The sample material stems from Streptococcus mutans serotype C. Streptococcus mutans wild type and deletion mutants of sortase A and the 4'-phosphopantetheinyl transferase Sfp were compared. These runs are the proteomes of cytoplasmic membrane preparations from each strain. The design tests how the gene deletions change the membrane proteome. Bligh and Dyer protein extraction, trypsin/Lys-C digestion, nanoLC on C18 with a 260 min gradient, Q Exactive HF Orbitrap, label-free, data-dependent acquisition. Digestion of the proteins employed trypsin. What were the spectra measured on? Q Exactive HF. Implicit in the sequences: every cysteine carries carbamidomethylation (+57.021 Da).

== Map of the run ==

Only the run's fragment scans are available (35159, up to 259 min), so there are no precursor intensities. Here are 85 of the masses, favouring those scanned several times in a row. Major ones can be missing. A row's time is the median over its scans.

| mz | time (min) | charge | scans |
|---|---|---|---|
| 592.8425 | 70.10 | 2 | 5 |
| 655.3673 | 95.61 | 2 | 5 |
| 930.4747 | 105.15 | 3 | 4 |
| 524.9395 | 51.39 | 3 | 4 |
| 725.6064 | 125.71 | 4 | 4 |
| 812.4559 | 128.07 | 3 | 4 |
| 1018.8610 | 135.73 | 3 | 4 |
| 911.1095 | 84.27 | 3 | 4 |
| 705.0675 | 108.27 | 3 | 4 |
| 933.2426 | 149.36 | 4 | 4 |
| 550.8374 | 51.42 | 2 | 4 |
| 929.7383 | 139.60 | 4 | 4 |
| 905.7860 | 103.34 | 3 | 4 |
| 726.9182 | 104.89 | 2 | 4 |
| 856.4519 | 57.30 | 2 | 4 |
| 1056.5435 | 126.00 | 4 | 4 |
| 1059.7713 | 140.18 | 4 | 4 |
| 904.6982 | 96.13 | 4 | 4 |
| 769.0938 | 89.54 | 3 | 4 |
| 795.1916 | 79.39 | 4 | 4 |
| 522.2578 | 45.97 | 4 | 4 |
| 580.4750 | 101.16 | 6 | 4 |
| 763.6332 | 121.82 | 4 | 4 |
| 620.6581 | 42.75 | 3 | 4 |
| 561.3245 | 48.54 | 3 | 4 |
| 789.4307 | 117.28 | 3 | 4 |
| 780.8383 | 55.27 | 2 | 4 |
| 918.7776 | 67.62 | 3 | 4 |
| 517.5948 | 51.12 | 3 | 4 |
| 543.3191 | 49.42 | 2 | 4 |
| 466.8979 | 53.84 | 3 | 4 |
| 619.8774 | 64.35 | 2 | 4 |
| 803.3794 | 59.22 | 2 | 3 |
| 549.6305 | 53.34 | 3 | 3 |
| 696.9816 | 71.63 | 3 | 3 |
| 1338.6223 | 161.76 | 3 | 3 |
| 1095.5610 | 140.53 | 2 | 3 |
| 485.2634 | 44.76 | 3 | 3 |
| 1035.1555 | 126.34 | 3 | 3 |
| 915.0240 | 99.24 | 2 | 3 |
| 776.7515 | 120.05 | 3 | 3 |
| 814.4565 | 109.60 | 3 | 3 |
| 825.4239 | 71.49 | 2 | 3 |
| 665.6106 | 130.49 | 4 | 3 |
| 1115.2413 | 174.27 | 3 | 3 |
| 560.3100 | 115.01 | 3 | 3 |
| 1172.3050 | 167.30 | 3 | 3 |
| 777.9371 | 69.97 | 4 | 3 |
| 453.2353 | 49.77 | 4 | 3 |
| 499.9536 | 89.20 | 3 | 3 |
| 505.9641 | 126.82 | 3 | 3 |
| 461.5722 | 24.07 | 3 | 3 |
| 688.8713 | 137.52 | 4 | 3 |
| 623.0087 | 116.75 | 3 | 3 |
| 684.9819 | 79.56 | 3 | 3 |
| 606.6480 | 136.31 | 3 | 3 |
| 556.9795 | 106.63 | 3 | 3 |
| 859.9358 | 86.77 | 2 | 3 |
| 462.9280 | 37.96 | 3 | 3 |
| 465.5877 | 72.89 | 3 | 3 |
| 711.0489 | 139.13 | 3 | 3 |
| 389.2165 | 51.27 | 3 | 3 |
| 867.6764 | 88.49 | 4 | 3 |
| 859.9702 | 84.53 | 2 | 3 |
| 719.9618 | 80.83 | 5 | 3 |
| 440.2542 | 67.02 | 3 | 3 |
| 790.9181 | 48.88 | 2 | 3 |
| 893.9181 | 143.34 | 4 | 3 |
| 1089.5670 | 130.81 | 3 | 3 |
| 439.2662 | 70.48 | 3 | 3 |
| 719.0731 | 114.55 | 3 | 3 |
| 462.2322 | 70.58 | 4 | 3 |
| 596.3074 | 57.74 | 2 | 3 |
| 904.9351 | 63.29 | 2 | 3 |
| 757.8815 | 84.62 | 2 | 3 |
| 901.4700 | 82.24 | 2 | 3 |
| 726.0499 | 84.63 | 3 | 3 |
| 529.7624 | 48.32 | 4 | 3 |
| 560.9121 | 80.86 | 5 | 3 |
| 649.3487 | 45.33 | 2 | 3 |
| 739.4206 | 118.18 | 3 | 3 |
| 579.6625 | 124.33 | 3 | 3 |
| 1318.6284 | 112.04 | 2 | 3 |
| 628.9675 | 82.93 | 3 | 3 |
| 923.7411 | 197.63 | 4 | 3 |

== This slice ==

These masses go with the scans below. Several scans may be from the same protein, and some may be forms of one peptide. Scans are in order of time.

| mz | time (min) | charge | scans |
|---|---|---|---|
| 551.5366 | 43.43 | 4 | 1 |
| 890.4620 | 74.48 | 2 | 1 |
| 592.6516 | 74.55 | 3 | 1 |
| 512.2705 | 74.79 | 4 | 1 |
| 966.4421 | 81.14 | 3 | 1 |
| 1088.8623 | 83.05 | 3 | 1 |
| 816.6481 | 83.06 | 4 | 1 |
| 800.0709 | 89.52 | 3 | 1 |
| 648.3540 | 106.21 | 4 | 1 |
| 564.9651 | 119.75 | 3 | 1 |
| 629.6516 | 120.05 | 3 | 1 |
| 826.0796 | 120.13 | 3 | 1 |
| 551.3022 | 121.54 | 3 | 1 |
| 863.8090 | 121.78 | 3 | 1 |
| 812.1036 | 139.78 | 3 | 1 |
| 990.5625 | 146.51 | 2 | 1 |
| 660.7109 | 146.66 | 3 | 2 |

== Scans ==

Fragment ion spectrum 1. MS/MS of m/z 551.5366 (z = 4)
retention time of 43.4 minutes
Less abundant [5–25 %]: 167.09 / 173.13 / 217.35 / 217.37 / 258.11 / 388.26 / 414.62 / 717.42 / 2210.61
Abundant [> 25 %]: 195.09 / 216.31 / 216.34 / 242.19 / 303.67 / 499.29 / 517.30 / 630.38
Interpretation: IKVTTDQNHFSGGTSIEQLK
Assignment confidence: high
Protein: DUF3862 domain-containing protein (SMU_1196c, Q8DTX1)
What each peak is:
b2	242.19
int EQ	258.11
y3	388.26
y4-H2O	499.29
y4	517.30
y5	630.38
y6	717.42

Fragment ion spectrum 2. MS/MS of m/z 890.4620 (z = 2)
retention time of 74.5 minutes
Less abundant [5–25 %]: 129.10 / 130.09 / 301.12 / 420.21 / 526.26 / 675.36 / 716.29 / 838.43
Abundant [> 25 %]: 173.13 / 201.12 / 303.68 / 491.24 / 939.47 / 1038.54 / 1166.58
Interpretation: TVIDNAQVTYALADASK
Assignment confidence: very high
Protein: Uncharacterized protein fxpA (fxpA, Q8KWU1)
What each peak is:
y1-H2O	129.10
y1-NH3	130.09
a2	173.13
b2	201.12
y5	491.24
y7	675.36
y8	838.43
y9	939.47
y10	1038.54

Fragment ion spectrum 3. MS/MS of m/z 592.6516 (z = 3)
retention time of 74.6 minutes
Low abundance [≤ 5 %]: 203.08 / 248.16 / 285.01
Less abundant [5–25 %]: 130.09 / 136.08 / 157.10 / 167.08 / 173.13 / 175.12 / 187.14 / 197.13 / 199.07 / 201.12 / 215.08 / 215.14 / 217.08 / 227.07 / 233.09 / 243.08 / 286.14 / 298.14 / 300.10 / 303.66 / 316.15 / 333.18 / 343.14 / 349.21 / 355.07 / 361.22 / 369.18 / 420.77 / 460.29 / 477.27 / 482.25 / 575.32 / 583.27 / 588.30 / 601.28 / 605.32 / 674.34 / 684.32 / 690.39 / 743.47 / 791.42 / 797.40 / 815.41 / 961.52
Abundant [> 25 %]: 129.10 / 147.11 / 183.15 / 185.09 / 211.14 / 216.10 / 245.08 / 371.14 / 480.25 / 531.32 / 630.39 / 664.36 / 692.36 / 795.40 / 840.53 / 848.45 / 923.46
Interpretation: ISDLDGLTIGVSQGATTK
Assignment confidence: very high
Protein: Transporter substrate-binding domain-containing protein (IGS65_001110, A0AAX1K2U7)
What each peak is:
y1-H2O	129.10
y1-NH3	130.09
y1	147.11
a2	173.13
b2	201.12
y2	248.16
int LDG	286.14
b3-H2O	298.14
b3	316.15
y3	349.21
y5	477.27
b6-H2O	583.27
y6-NH3	588.30
b6	601.28
y6	605.32
y7-H2O	674.34
y7	692.36
y8	791.42
b8-H2O	797.40
b8	815.41
y9	848.45
y10	961.52
Probable second peptide in the scan: EMGAMALFGEK/2 at m/z 592.28, with y4 480.25, y6 664.36, y7 795.40, y9 923.46

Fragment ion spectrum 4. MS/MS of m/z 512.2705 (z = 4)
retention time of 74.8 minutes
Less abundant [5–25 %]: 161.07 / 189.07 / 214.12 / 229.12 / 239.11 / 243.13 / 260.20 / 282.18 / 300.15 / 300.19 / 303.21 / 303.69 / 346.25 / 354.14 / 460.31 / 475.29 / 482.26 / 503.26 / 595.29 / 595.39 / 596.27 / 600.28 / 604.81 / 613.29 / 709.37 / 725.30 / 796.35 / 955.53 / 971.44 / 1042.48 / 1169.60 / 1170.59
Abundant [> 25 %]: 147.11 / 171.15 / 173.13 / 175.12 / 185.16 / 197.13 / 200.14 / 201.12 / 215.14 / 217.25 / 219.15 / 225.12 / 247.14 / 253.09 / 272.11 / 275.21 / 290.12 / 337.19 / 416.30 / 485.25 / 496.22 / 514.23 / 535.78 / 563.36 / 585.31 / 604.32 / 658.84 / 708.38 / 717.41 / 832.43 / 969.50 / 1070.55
Interpretation: ELGMTVVFVTHDIEEAKK
Assignment confidence: very high
Protein: ABC-type quaternary amine transporter (IGS65_002770, A0AAX1K4H2)
What each peak is:
y1	147.11
int GM-CO	161.07
int TV-CO	173.13
int GM	189.07
int AK	200.14
int TV	201.12
a2	215.14
int VF-CO	219.15
b2-H2O	225.12
int DI	229.12
int TH	239.11
b2	243.13
int VF	247.14
int HD	253.09
int GMT-H2O	272.11
y2	275.21
int GMT	290.12
b3	300.15
int TVV	300.19
y3	346.25
int THD	354.14
y4	475.29
y8²⁺	485.25
b5-H2O	514.23
y9²⁺	535.78
y10²⁺	585.31
y5	604.32
b6-H2O	613.29
y11²⁺	658.84
y12²⁺	708.38
y6	717.41
y7	832.43
y8	969.50
y9	1070.55
y10	1169.60

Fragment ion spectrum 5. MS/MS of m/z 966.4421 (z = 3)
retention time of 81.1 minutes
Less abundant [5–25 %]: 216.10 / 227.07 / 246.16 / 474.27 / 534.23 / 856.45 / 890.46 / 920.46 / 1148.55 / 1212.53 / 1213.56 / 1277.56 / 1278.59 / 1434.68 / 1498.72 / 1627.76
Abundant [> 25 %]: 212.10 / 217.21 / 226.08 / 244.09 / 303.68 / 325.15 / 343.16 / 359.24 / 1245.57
Interpretation: QDVPNFGYYNAETGKYEGM[+15.9949]EIDIAR as its M+1 isotope
Assignment confidence: high
Protein: Transporter substrate-binding domain-containing protein (IGS65_001110, A0AAX1K2U7)
What each peak is:
int PN	212.10
a2	216.10
b2-H2O	226.08
b2-NH3	227.07
b2	244.09
y2	246.16
b3-H2O	325.15
b3	343.16
y3	359.24
y4	474.27
y8	920.46
y22-CH4SO²⁺	1245.57
y22²⁺	1277.56
y13	1498.72
y14	1627.76

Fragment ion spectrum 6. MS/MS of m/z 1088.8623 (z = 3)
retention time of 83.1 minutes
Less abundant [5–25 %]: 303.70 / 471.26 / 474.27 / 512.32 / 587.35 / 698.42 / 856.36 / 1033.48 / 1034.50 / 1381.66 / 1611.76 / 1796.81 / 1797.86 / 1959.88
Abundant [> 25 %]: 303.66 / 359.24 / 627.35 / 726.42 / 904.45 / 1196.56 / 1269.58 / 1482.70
Interpretation: VGVKQDVPNFGYYNAETGKYEGMEIDIAR as its M+1 isotope
Assignment confidence: high
Protein: Transporter substrate-binding domain-containing protein (IGS65_001110, A0AAX1K2U7)
What each peak is:
y3	359.24
y4	474.27
b5	512.32
y5	587.35
b6	627.35
a7	698.42
b7	726.42
y8	904.45
y9	1033.48
b19²⁺	1034.50
y10	1196.56
y22²⁺	1269.58
y12	1381.66
y13	1482.70
y14	1611.76
y16	1796.81
y17	1959.88

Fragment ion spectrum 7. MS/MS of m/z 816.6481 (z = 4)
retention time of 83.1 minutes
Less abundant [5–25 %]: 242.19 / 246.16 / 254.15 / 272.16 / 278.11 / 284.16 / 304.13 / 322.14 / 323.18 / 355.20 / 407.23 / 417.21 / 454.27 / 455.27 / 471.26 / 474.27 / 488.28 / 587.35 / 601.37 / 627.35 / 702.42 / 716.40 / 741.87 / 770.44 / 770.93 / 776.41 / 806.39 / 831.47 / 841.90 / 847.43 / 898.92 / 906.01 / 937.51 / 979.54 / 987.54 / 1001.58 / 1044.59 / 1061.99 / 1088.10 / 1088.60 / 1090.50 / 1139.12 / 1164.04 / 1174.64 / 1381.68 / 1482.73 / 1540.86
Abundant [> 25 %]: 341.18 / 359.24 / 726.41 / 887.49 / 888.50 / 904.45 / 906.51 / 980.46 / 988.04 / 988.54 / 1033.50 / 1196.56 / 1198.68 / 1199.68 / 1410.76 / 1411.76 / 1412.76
Interpretation: VGVKQDVPNFGYYNAETGKYEGMEIDIAR
Assignment confidence: very high
Protein: Transporter substrate-binding domain-containing protein (IGS65_001110, A0AAX1K2U7)
What each peak is:
y2	246.16
b7-NH3²⁺	355.20
y3	359.24
int VKQD	471.26
y4	474.27
y5	587.35
b6	627.35
y6	716.40
b7	726.41
y13²⁺	741.87
y14²⁺	806.39
y15²⁺	841.90
y7	847.43
y16²⁺	898.92
y8	904.45
b9	937.51
y17²⁺	980.46
y9	1033.50
y18²⁺	1061.99
y19²⁺	1090.50
y20²⁺	1164.04
y10	1196.56
y12	1381.68
y13	1482.73
Probable second peptide in the scan: VATSIYGTIKPDPTLGQTIEIAR/3 at m/z 815.45, with b3 272.16, y4 488.28, y5 601.37, y6 702.42, y8 887.49, y11 1198.68, y13 1410.76

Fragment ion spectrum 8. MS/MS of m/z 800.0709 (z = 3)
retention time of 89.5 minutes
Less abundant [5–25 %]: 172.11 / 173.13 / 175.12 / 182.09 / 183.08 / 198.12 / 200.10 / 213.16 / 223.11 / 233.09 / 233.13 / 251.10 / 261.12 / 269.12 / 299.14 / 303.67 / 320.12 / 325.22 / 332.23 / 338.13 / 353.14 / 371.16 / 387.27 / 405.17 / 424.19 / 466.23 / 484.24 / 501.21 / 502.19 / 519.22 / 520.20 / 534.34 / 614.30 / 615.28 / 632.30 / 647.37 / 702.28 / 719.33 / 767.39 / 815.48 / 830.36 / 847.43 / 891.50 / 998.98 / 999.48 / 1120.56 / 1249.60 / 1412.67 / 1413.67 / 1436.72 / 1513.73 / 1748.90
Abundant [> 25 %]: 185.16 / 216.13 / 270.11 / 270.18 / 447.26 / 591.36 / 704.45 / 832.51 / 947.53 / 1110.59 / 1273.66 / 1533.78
Interpretation: QASYSISKPYYYDQIGFLVR
Assignment confidence: very high
Protein: Transporter substrate-binding domain-containing protein (IGS65_001110, A0AAX1K2U7)
What each peak is:
a2	172.11
y1	175.12
b2-H2O	182.09
b2-NH3	183.08
int LV-CO	185.16
int SK-H2O	198.12
b2	200.10
int LV	213.16
int SK	216.13
int SY-CO	223.11
int SY-H2O	233.09
int PY-CO	233.13
int SY	251.10
int PY	261.12
b3-H2O	269.12
b3-NH3	270.11
int SYS-H2O	320.12
int SYS	338.13
y3	387.27
int PYY	424.19
b5-H2O	519.22
b5-NH3	520.20
y4	534.34
y5	591.36
b6-H2O	632.30
int PYYYD	702.28
y6	704.45
b7-H2O	719.33
y12²⁺	767.39
y7-NH3	815.48
y7	832.51
b8-H2O	847.43
y8	947.53
y9	1110.59
y10	1273.66
y11	1436.72
y12	1533.78
y14	1748.90

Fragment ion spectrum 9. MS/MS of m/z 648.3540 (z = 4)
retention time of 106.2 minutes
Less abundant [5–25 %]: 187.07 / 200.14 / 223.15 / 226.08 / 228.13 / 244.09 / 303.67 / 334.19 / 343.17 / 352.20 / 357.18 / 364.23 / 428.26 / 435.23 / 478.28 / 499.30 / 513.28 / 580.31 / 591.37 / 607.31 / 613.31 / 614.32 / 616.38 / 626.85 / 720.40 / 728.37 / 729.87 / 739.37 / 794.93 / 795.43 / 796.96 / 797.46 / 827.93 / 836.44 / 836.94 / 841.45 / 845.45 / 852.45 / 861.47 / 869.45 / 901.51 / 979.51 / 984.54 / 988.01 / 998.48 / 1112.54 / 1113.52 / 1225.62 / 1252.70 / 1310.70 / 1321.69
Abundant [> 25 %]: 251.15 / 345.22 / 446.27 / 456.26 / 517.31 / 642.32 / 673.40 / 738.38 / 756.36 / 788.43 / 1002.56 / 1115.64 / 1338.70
Interpretation: RGELGENLENLIHITIN[+0.9840]GVATGLR
Assignment confidence: very high
Protein: Phosphoenolpyruvate carboxylase (ppc, Q8DV10)
What each peak is:
int GE	187.07
int NL-CO	200.14
int IH-CO	223.15
int EN-H2O	226.08
int NL	228.13
int EN	244.09
int IH	251.15
int HIT-H2O	334.19
b3	343.17
y3	345.22
int HIT	352.20
int ENL	357.18
int LIH	364.23
y4-H2O	428.26
b8²⁺	435.23
y4	446.27
b4	456.26
int NLIH	478.28
y5-H2O	499.30
b5	513.28
y5	517.31
b11²⁺	613.31
a6	614.32
y6	616.38
y12²⁺	626.85
b6	642.32
y7	673.40
a7	728.37
b13-NH3²⁺	729.87
b13²⁺	738.38
b7	756.36
y8	788.43
b14²⁺	794.93
b14²⁺ isotope	795.43
y15²⁺	796.96
y15²⁺ isotope	797.46
b15-H2O²⁺	836.44
b15-NH3²⁺	836.94
a8	841.45
b15²⁺	845.45
y16²⁺	861.47
b8	869.45
y9	901.51
b18-NH3²⁺	979.51
y10-H2O	984.54
b18²⁺	988.01
b9	998.48
y10	1002.56
b10	1112.54
y11	1115.64
b11	1225.62
y12	1252.70
a12	1310.70
b12	1338.70

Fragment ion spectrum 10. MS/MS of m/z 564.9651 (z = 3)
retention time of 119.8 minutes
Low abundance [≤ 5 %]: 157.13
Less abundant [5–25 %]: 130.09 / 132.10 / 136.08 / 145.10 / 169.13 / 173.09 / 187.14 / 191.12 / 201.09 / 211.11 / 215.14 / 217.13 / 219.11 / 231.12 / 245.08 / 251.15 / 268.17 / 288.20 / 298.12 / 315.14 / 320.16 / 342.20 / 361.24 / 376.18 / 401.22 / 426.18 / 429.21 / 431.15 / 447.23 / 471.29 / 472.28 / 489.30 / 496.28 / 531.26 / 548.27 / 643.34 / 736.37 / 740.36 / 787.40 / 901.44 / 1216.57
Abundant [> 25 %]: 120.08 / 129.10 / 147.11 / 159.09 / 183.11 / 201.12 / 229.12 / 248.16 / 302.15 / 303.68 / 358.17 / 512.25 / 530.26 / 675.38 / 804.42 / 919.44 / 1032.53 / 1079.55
Interpretation: EVFATILDEWQLTK
Assignment confidence: very high
Protein: Phosphoenolpyruvate carboxylase (ppc, Q8DV10)
What each peak is:
imm. F	120.08
y1-H2O	129.10
y1-NH3	130.09
int AT-CO	145.10
y1	147.11
imm. W	159.09
int AT	173.09
int TI-CO	187.14
int FA-CO	191.12
a2	201.12
b2-H2O	211.11
int TI	215.14
int FA	219.11
b2	229.12
int DE	245.08
y2	248.16
int FAT-H2O	302.15
int WQ	315.14
int FAT	320.16
int ILD	342.20
b3-H2O	358.17
y3	361.24
b3	376.18
b4-H2O	429.21
int DEW	431.15
b4	447.23
y4-H2O	471.29
y4-NH3	472.28
y4	489.30
b5-H2O	530.26
b5	548.27
b6-H2O	643.34
y5	675.38
y6-NH3	787.40
y6	804.42
y7-H2O	901.44
y7	919.44
y8	1032.53

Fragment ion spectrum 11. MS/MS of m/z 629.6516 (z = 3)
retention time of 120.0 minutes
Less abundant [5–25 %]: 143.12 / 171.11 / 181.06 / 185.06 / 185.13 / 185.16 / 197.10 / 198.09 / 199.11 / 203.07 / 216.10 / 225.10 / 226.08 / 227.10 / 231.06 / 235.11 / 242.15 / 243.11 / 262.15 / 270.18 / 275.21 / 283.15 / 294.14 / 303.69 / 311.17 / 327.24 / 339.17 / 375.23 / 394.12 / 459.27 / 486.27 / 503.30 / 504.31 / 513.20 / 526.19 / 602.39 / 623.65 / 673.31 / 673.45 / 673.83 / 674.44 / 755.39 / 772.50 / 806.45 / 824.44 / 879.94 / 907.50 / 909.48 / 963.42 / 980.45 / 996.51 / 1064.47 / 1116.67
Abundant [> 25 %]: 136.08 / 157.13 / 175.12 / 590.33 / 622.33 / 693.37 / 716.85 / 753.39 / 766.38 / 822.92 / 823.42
Interpretation: IGKEDYDELKIGESYK
Assignment confidence: low
Protein: DUF3862 domain-containing protein (SMU_1196c, Q8DTX1), if the peptide is right
What each peak is:
imm. Y	136.08
a2	143.12
b2	171.11
y3²⁺	199.11
prec-H2O³⁺	623.65
y7-H2O	806.45
y7	824.44

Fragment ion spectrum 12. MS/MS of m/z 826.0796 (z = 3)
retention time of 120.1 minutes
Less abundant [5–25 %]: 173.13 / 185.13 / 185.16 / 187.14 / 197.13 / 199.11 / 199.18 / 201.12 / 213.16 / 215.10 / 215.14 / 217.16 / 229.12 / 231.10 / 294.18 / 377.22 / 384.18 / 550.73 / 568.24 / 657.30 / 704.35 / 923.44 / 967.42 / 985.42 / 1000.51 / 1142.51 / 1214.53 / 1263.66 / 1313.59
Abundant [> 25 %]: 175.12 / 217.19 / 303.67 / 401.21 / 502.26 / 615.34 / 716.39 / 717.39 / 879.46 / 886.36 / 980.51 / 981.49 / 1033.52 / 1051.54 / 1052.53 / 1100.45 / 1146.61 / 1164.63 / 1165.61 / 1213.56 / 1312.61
Interpretation: EPLMDN[+0.9840]GQVDLVIATYTITPER
Assignment confidence: high
Not ruled out: EPLMDNGQ[+0.9840]VDLVIATYTITPER, very low
Too few site-determining ions to place the modification firmly.
Protein: Transporter substrate-binding domain-containing protein (IGS65_001110, A0AAX1K2U7)
What each peak is, assuming the first:
y1	175.12
int IA	185.13
int LV-CO	185.16
int TI-CO	187.14
int TI-H2O	197.13
a2	199.11
int DL-CO	201.12
int LV	213.16
int VD	215.10
int TI	215.14
int DL	229.12
y3-NH3	384.18
y3	401.21
y4	502.26
b5-H2O	568.24
y5	615.34
y6	716.39
y7	879.46
b8	886.36
b9-H2O	967.42
y8	980.51
b9	985.42
y9-H2O	1033.52
y9	1051.54
b10	1100.45
y10-H2O	1146.61
y10	1164.63
b11	1213.56
b12	1312.61

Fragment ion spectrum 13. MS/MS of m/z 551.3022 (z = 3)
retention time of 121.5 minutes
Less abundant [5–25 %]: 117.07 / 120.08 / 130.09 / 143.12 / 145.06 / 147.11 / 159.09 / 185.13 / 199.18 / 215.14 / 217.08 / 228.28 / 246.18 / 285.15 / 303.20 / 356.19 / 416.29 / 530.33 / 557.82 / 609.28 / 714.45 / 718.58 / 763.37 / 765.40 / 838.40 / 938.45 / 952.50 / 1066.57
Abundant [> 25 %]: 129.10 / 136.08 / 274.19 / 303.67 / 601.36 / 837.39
Interpretation: unidentified

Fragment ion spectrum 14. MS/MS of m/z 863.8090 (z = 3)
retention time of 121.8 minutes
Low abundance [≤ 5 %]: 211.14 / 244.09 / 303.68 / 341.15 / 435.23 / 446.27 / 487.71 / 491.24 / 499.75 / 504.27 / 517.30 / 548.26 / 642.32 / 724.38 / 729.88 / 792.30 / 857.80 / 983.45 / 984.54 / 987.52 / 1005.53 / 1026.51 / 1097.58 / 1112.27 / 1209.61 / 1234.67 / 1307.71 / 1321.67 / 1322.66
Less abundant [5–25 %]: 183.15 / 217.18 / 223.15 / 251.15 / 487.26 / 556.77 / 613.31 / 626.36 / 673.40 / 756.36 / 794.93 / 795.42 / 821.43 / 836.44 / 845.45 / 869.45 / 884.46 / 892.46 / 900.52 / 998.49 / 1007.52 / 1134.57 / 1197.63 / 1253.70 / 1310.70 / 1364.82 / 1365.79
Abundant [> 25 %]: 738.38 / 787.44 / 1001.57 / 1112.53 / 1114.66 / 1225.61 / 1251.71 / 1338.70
Relative to scan 9, this peptide measures about 0.98 Da lighter. Recurring here: scan 9's b11²⁺, b12, b13²⁺, b14²⁺, b15²⁺, y4, y5 and y7. Shifted by that mass, divided by the ion's charge: that scan's b18²⁺ to 987.52, y8 to 787.44, y9 to 900.52, y10 to 1001.57, y11 to 1114.66.
Interpretation: RGELGENLENLIHITINGVATGLR
Assignment confidence: very high
Protein: Phosphoenolpyruvate carboxylase (ppc, Q8DV10)
What each peak is:
int IH-CO	223.15
int EN	244.09
int IH	251.15
b8²⁺	435.23
y4	446.27
b9-NH3²⁺	491.24
b9²⁺	499.75
y5	517.30
b10-NH3²⁺	548.26
b10²⁺	556.77
b11²⁺	613.31
y12²⁺	626.36
b6	642.32
y7	673.40
b13-NH3²⁺	729.88
b13²⁺	738.38
b7	756.36
y8	787.44
b14²⁺	794.93
b15-H2O²⁺	836.44
b15²⁺	845.45
prec-H2O³⁺	857.80
b8	869.45
y9	900.52
y10-NH3	984.54
b18²⁺	987.52
b9	998.49
y10	1001.57
b10	1112.53
y11	1114.66
b11	1225.61
y12-NH3	1234.67
y12	1251.71
a12	1310.70
b12-NH3	1321.67
b12	1338.70

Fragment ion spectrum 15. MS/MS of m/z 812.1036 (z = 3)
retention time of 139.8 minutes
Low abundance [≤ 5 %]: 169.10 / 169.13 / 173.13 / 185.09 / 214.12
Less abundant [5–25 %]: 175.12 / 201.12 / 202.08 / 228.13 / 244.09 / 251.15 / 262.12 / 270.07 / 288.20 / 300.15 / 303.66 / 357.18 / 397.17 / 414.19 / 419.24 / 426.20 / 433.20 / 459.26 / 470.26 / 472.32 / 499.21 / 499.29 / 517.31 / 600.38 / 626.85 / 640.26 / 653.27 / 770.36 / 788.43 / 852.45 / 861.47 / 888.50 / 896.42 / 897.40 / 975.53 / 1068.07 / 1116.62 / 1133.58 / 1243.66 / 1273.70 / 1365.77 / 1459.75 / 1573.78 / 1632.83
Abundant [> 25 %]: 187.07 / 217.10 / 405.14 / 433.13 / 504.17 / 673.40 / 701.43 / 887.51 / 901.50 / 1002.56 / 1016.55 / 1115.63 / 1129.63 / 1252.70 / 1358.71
Against scan 9, this peptide measures about 156.10 Da lighter. Shared peaks include that scan's y7, y8, y9, y10, y11, y12, y12²⁺ and y16²⁺. Moved by the same mass: scan 9's b3 to 187.07 (b2 here), b4 to 300.15 (b3 here), b5 to 357.18 (b4 here).
Interpretation: GELGENLENLIHITIN[+0.9840]GVATGLR
Assignment confidence: very high
Protein: Phosphoenolpyruvate carboxylase (ppc, Q8DV10)
What each peak is:
y1	175.12
b2	187.07
int GVA	228.13
y2	288.20
b3	300.15
b4	357.18
int LENL	470.26
y5-H2O	499.29
y5	517.31
y12²⁺	626.85
y7	673.40
y8	788.43
y16²⁺	861.47
y9	901.50
y10	1002.56
y20²⁺	1068.07
y11	1115.63
y12	1252.70
y13	1365.77

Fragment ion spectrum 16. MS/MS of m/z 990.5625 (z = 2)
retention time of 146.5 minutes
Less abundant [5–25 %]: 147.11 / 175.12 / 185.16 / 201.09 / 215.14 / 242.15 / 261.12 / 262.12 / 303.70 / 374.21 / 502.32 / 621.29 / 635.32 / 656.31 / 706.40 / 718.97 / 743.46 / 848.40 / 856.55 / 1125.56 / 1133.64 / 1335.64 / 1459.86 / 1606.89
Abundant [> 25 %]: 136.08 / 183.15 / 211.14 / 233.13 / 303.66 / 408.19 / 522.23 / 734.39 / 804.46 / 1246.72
Interpretation: LPYFNVLNYIQIELIK
Assignment confidence: very high
Protein: Phosphoenolpyruvate carboxylase (ppc, Q8DV10)
What each peak is:
imm. Y	136.08
y1	147.11
a2	183.15
b2	211.14
int PY-CO	233.13
int IQ	242.15
int PY	261.12
int FN	262.12
b3	374.21
int PYF	408.19
y4	502.32
int PYFN	522.23
b5	635.32
a6	706.40
b6	734.39
y6	743.46
y7	856.55
y9	1133.64
y10	1246.72
y12	1459.86

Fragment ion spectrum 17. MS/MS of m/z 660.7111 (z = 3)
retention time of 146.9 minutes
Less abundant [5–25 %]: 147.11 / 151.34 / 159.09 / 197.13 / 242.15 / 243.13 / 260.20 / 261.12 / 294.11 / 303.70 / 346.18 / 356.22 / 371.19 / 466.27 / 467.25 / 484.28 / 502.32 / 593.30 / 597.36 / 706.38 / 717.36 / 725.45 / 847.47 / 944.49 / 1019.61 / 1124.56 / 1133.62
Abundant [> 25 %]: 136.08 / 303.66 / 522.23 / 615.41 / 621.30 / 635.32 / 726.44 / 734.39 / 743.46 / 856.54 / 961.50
Same neutral mass as scan 16, at another charge and at about the same time. The peaks in common include that scan's b5, b6, y1, y4, y6 and y7.
Interpretation: LPYFNVLNYIQIELIK
Assignment confidence: very high
Protein: Phosphoenolpyruvate carboxylase (ppc, Q8DV10)
What each peak is:
imm. Y	136.08
y1	147.11
int IQ	242.15
int IE	243.13
y2	260.20
int PY	261.12
int IEL	356.22
int QIE	371.19
int IQIE	484.28
y4	502.32
int PYFN	522.23
y5	615.41
int PYFNV	621.30
b5	635.32
b6-NH3	717.36
y6-H2O	725.45
y6-NH3	726.44
b6	734.39
y6	743.46
b7	847.47
y7	856.54
b8-NH3	944.49
b8	961.50
y8	1019.61
b9	1124.56

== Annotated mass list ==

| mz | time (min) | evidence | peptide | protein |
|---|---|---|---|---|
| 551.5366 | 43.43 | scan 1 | IKVTTDQNHFSGGTSIEQLK | DUF3862 domain-containing protein (Q8DTX1) |
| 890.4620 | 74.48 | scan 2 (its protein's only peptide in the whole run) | TVIDNAQVTYALADASK | fxpA (rests on one peptide) |
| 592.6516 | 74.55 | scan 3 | ISDLDGLTIGVSQGATTK | Transporter substrate-binding domain-containing protein (A0AAX1K2U7) |
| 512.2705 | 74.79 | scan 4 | ELGMTVVFVTHDIEEAKK | ABC-type quaternary amine transporter (A0AAX1K4H2) |
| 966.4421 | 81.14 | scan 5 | QDVPNFGYYNAETGKYEGM[+15.9949]EIDIAR as its M+1 isotope | Transporter substrate-binding domain-containing protein (A0AAX1K2U7) |
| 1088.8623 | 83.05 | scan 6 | VGVKQDVPNFGYYNAETGKYEGMEIDIAR as its M+1 isotope | Transporter substrate-binding domain-containing protein (A0AAX1K2U7) |
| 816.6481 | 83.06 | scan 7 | VGVKQDVPNFGYYNAETGKYEGMEIDIAR | Transporter substrate-binding domain-containing protein (A0AAX1K2U7) |
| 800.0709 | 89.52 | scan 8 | QASYSISKPYYYDQIGFLVR | Transporter substrate-binding domain-containing protein (A0AAX1K2U7) |
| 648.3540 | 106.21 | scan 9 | RGELGENLENLIHITIN[+0.9840]GVATGLR | ppc |
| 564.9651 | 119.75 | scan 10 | EVFATILDEWQLTK | ppc |
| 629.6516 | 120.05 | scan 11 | IGKEDYDELKIGESYK (uncertain) | DUF3862 domain-containing protein (Q8DTX1), if the peptide is right |
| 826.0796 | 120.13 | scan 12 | EPLMDN[+0.9840]GQVDLVIATYTITPER (site uncertain) | Transporter substrate-binding domain-containing protein (A0AAX1K2U7) |
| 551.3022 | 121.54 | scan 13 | not assigned | - |
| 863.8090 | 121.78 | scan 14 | RGELGENLENLIHITINGVATGLR | ppc |
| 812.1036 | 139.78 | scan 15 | GELGENLENLIHITIN[+0.9840]GVATGLR | ppc |
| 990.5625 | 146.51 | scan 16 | LPYFNVLNYIQIELIK | ppc |
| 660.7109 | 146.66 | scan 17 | LPYFNVLNYIQIELIK | ppc |

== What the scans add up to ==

- Scans 3, 5, 6, 7, 8 and 12: 5 peptides of Transporter substrate-binding domain-containing protein (IGS65_001110, A0AAX1K2U7). These scans cover residues 47-75, 96-137 and 145-162 of its 270 residues.
- Scans 9, 10, 14, 15, 16 and 17: 4 peptides of Phosphoenolpyruvate carboxylase (ppc, Q8DV10). These scans cover residues 822-835, 862-877 and 881-904 of its 907 residues.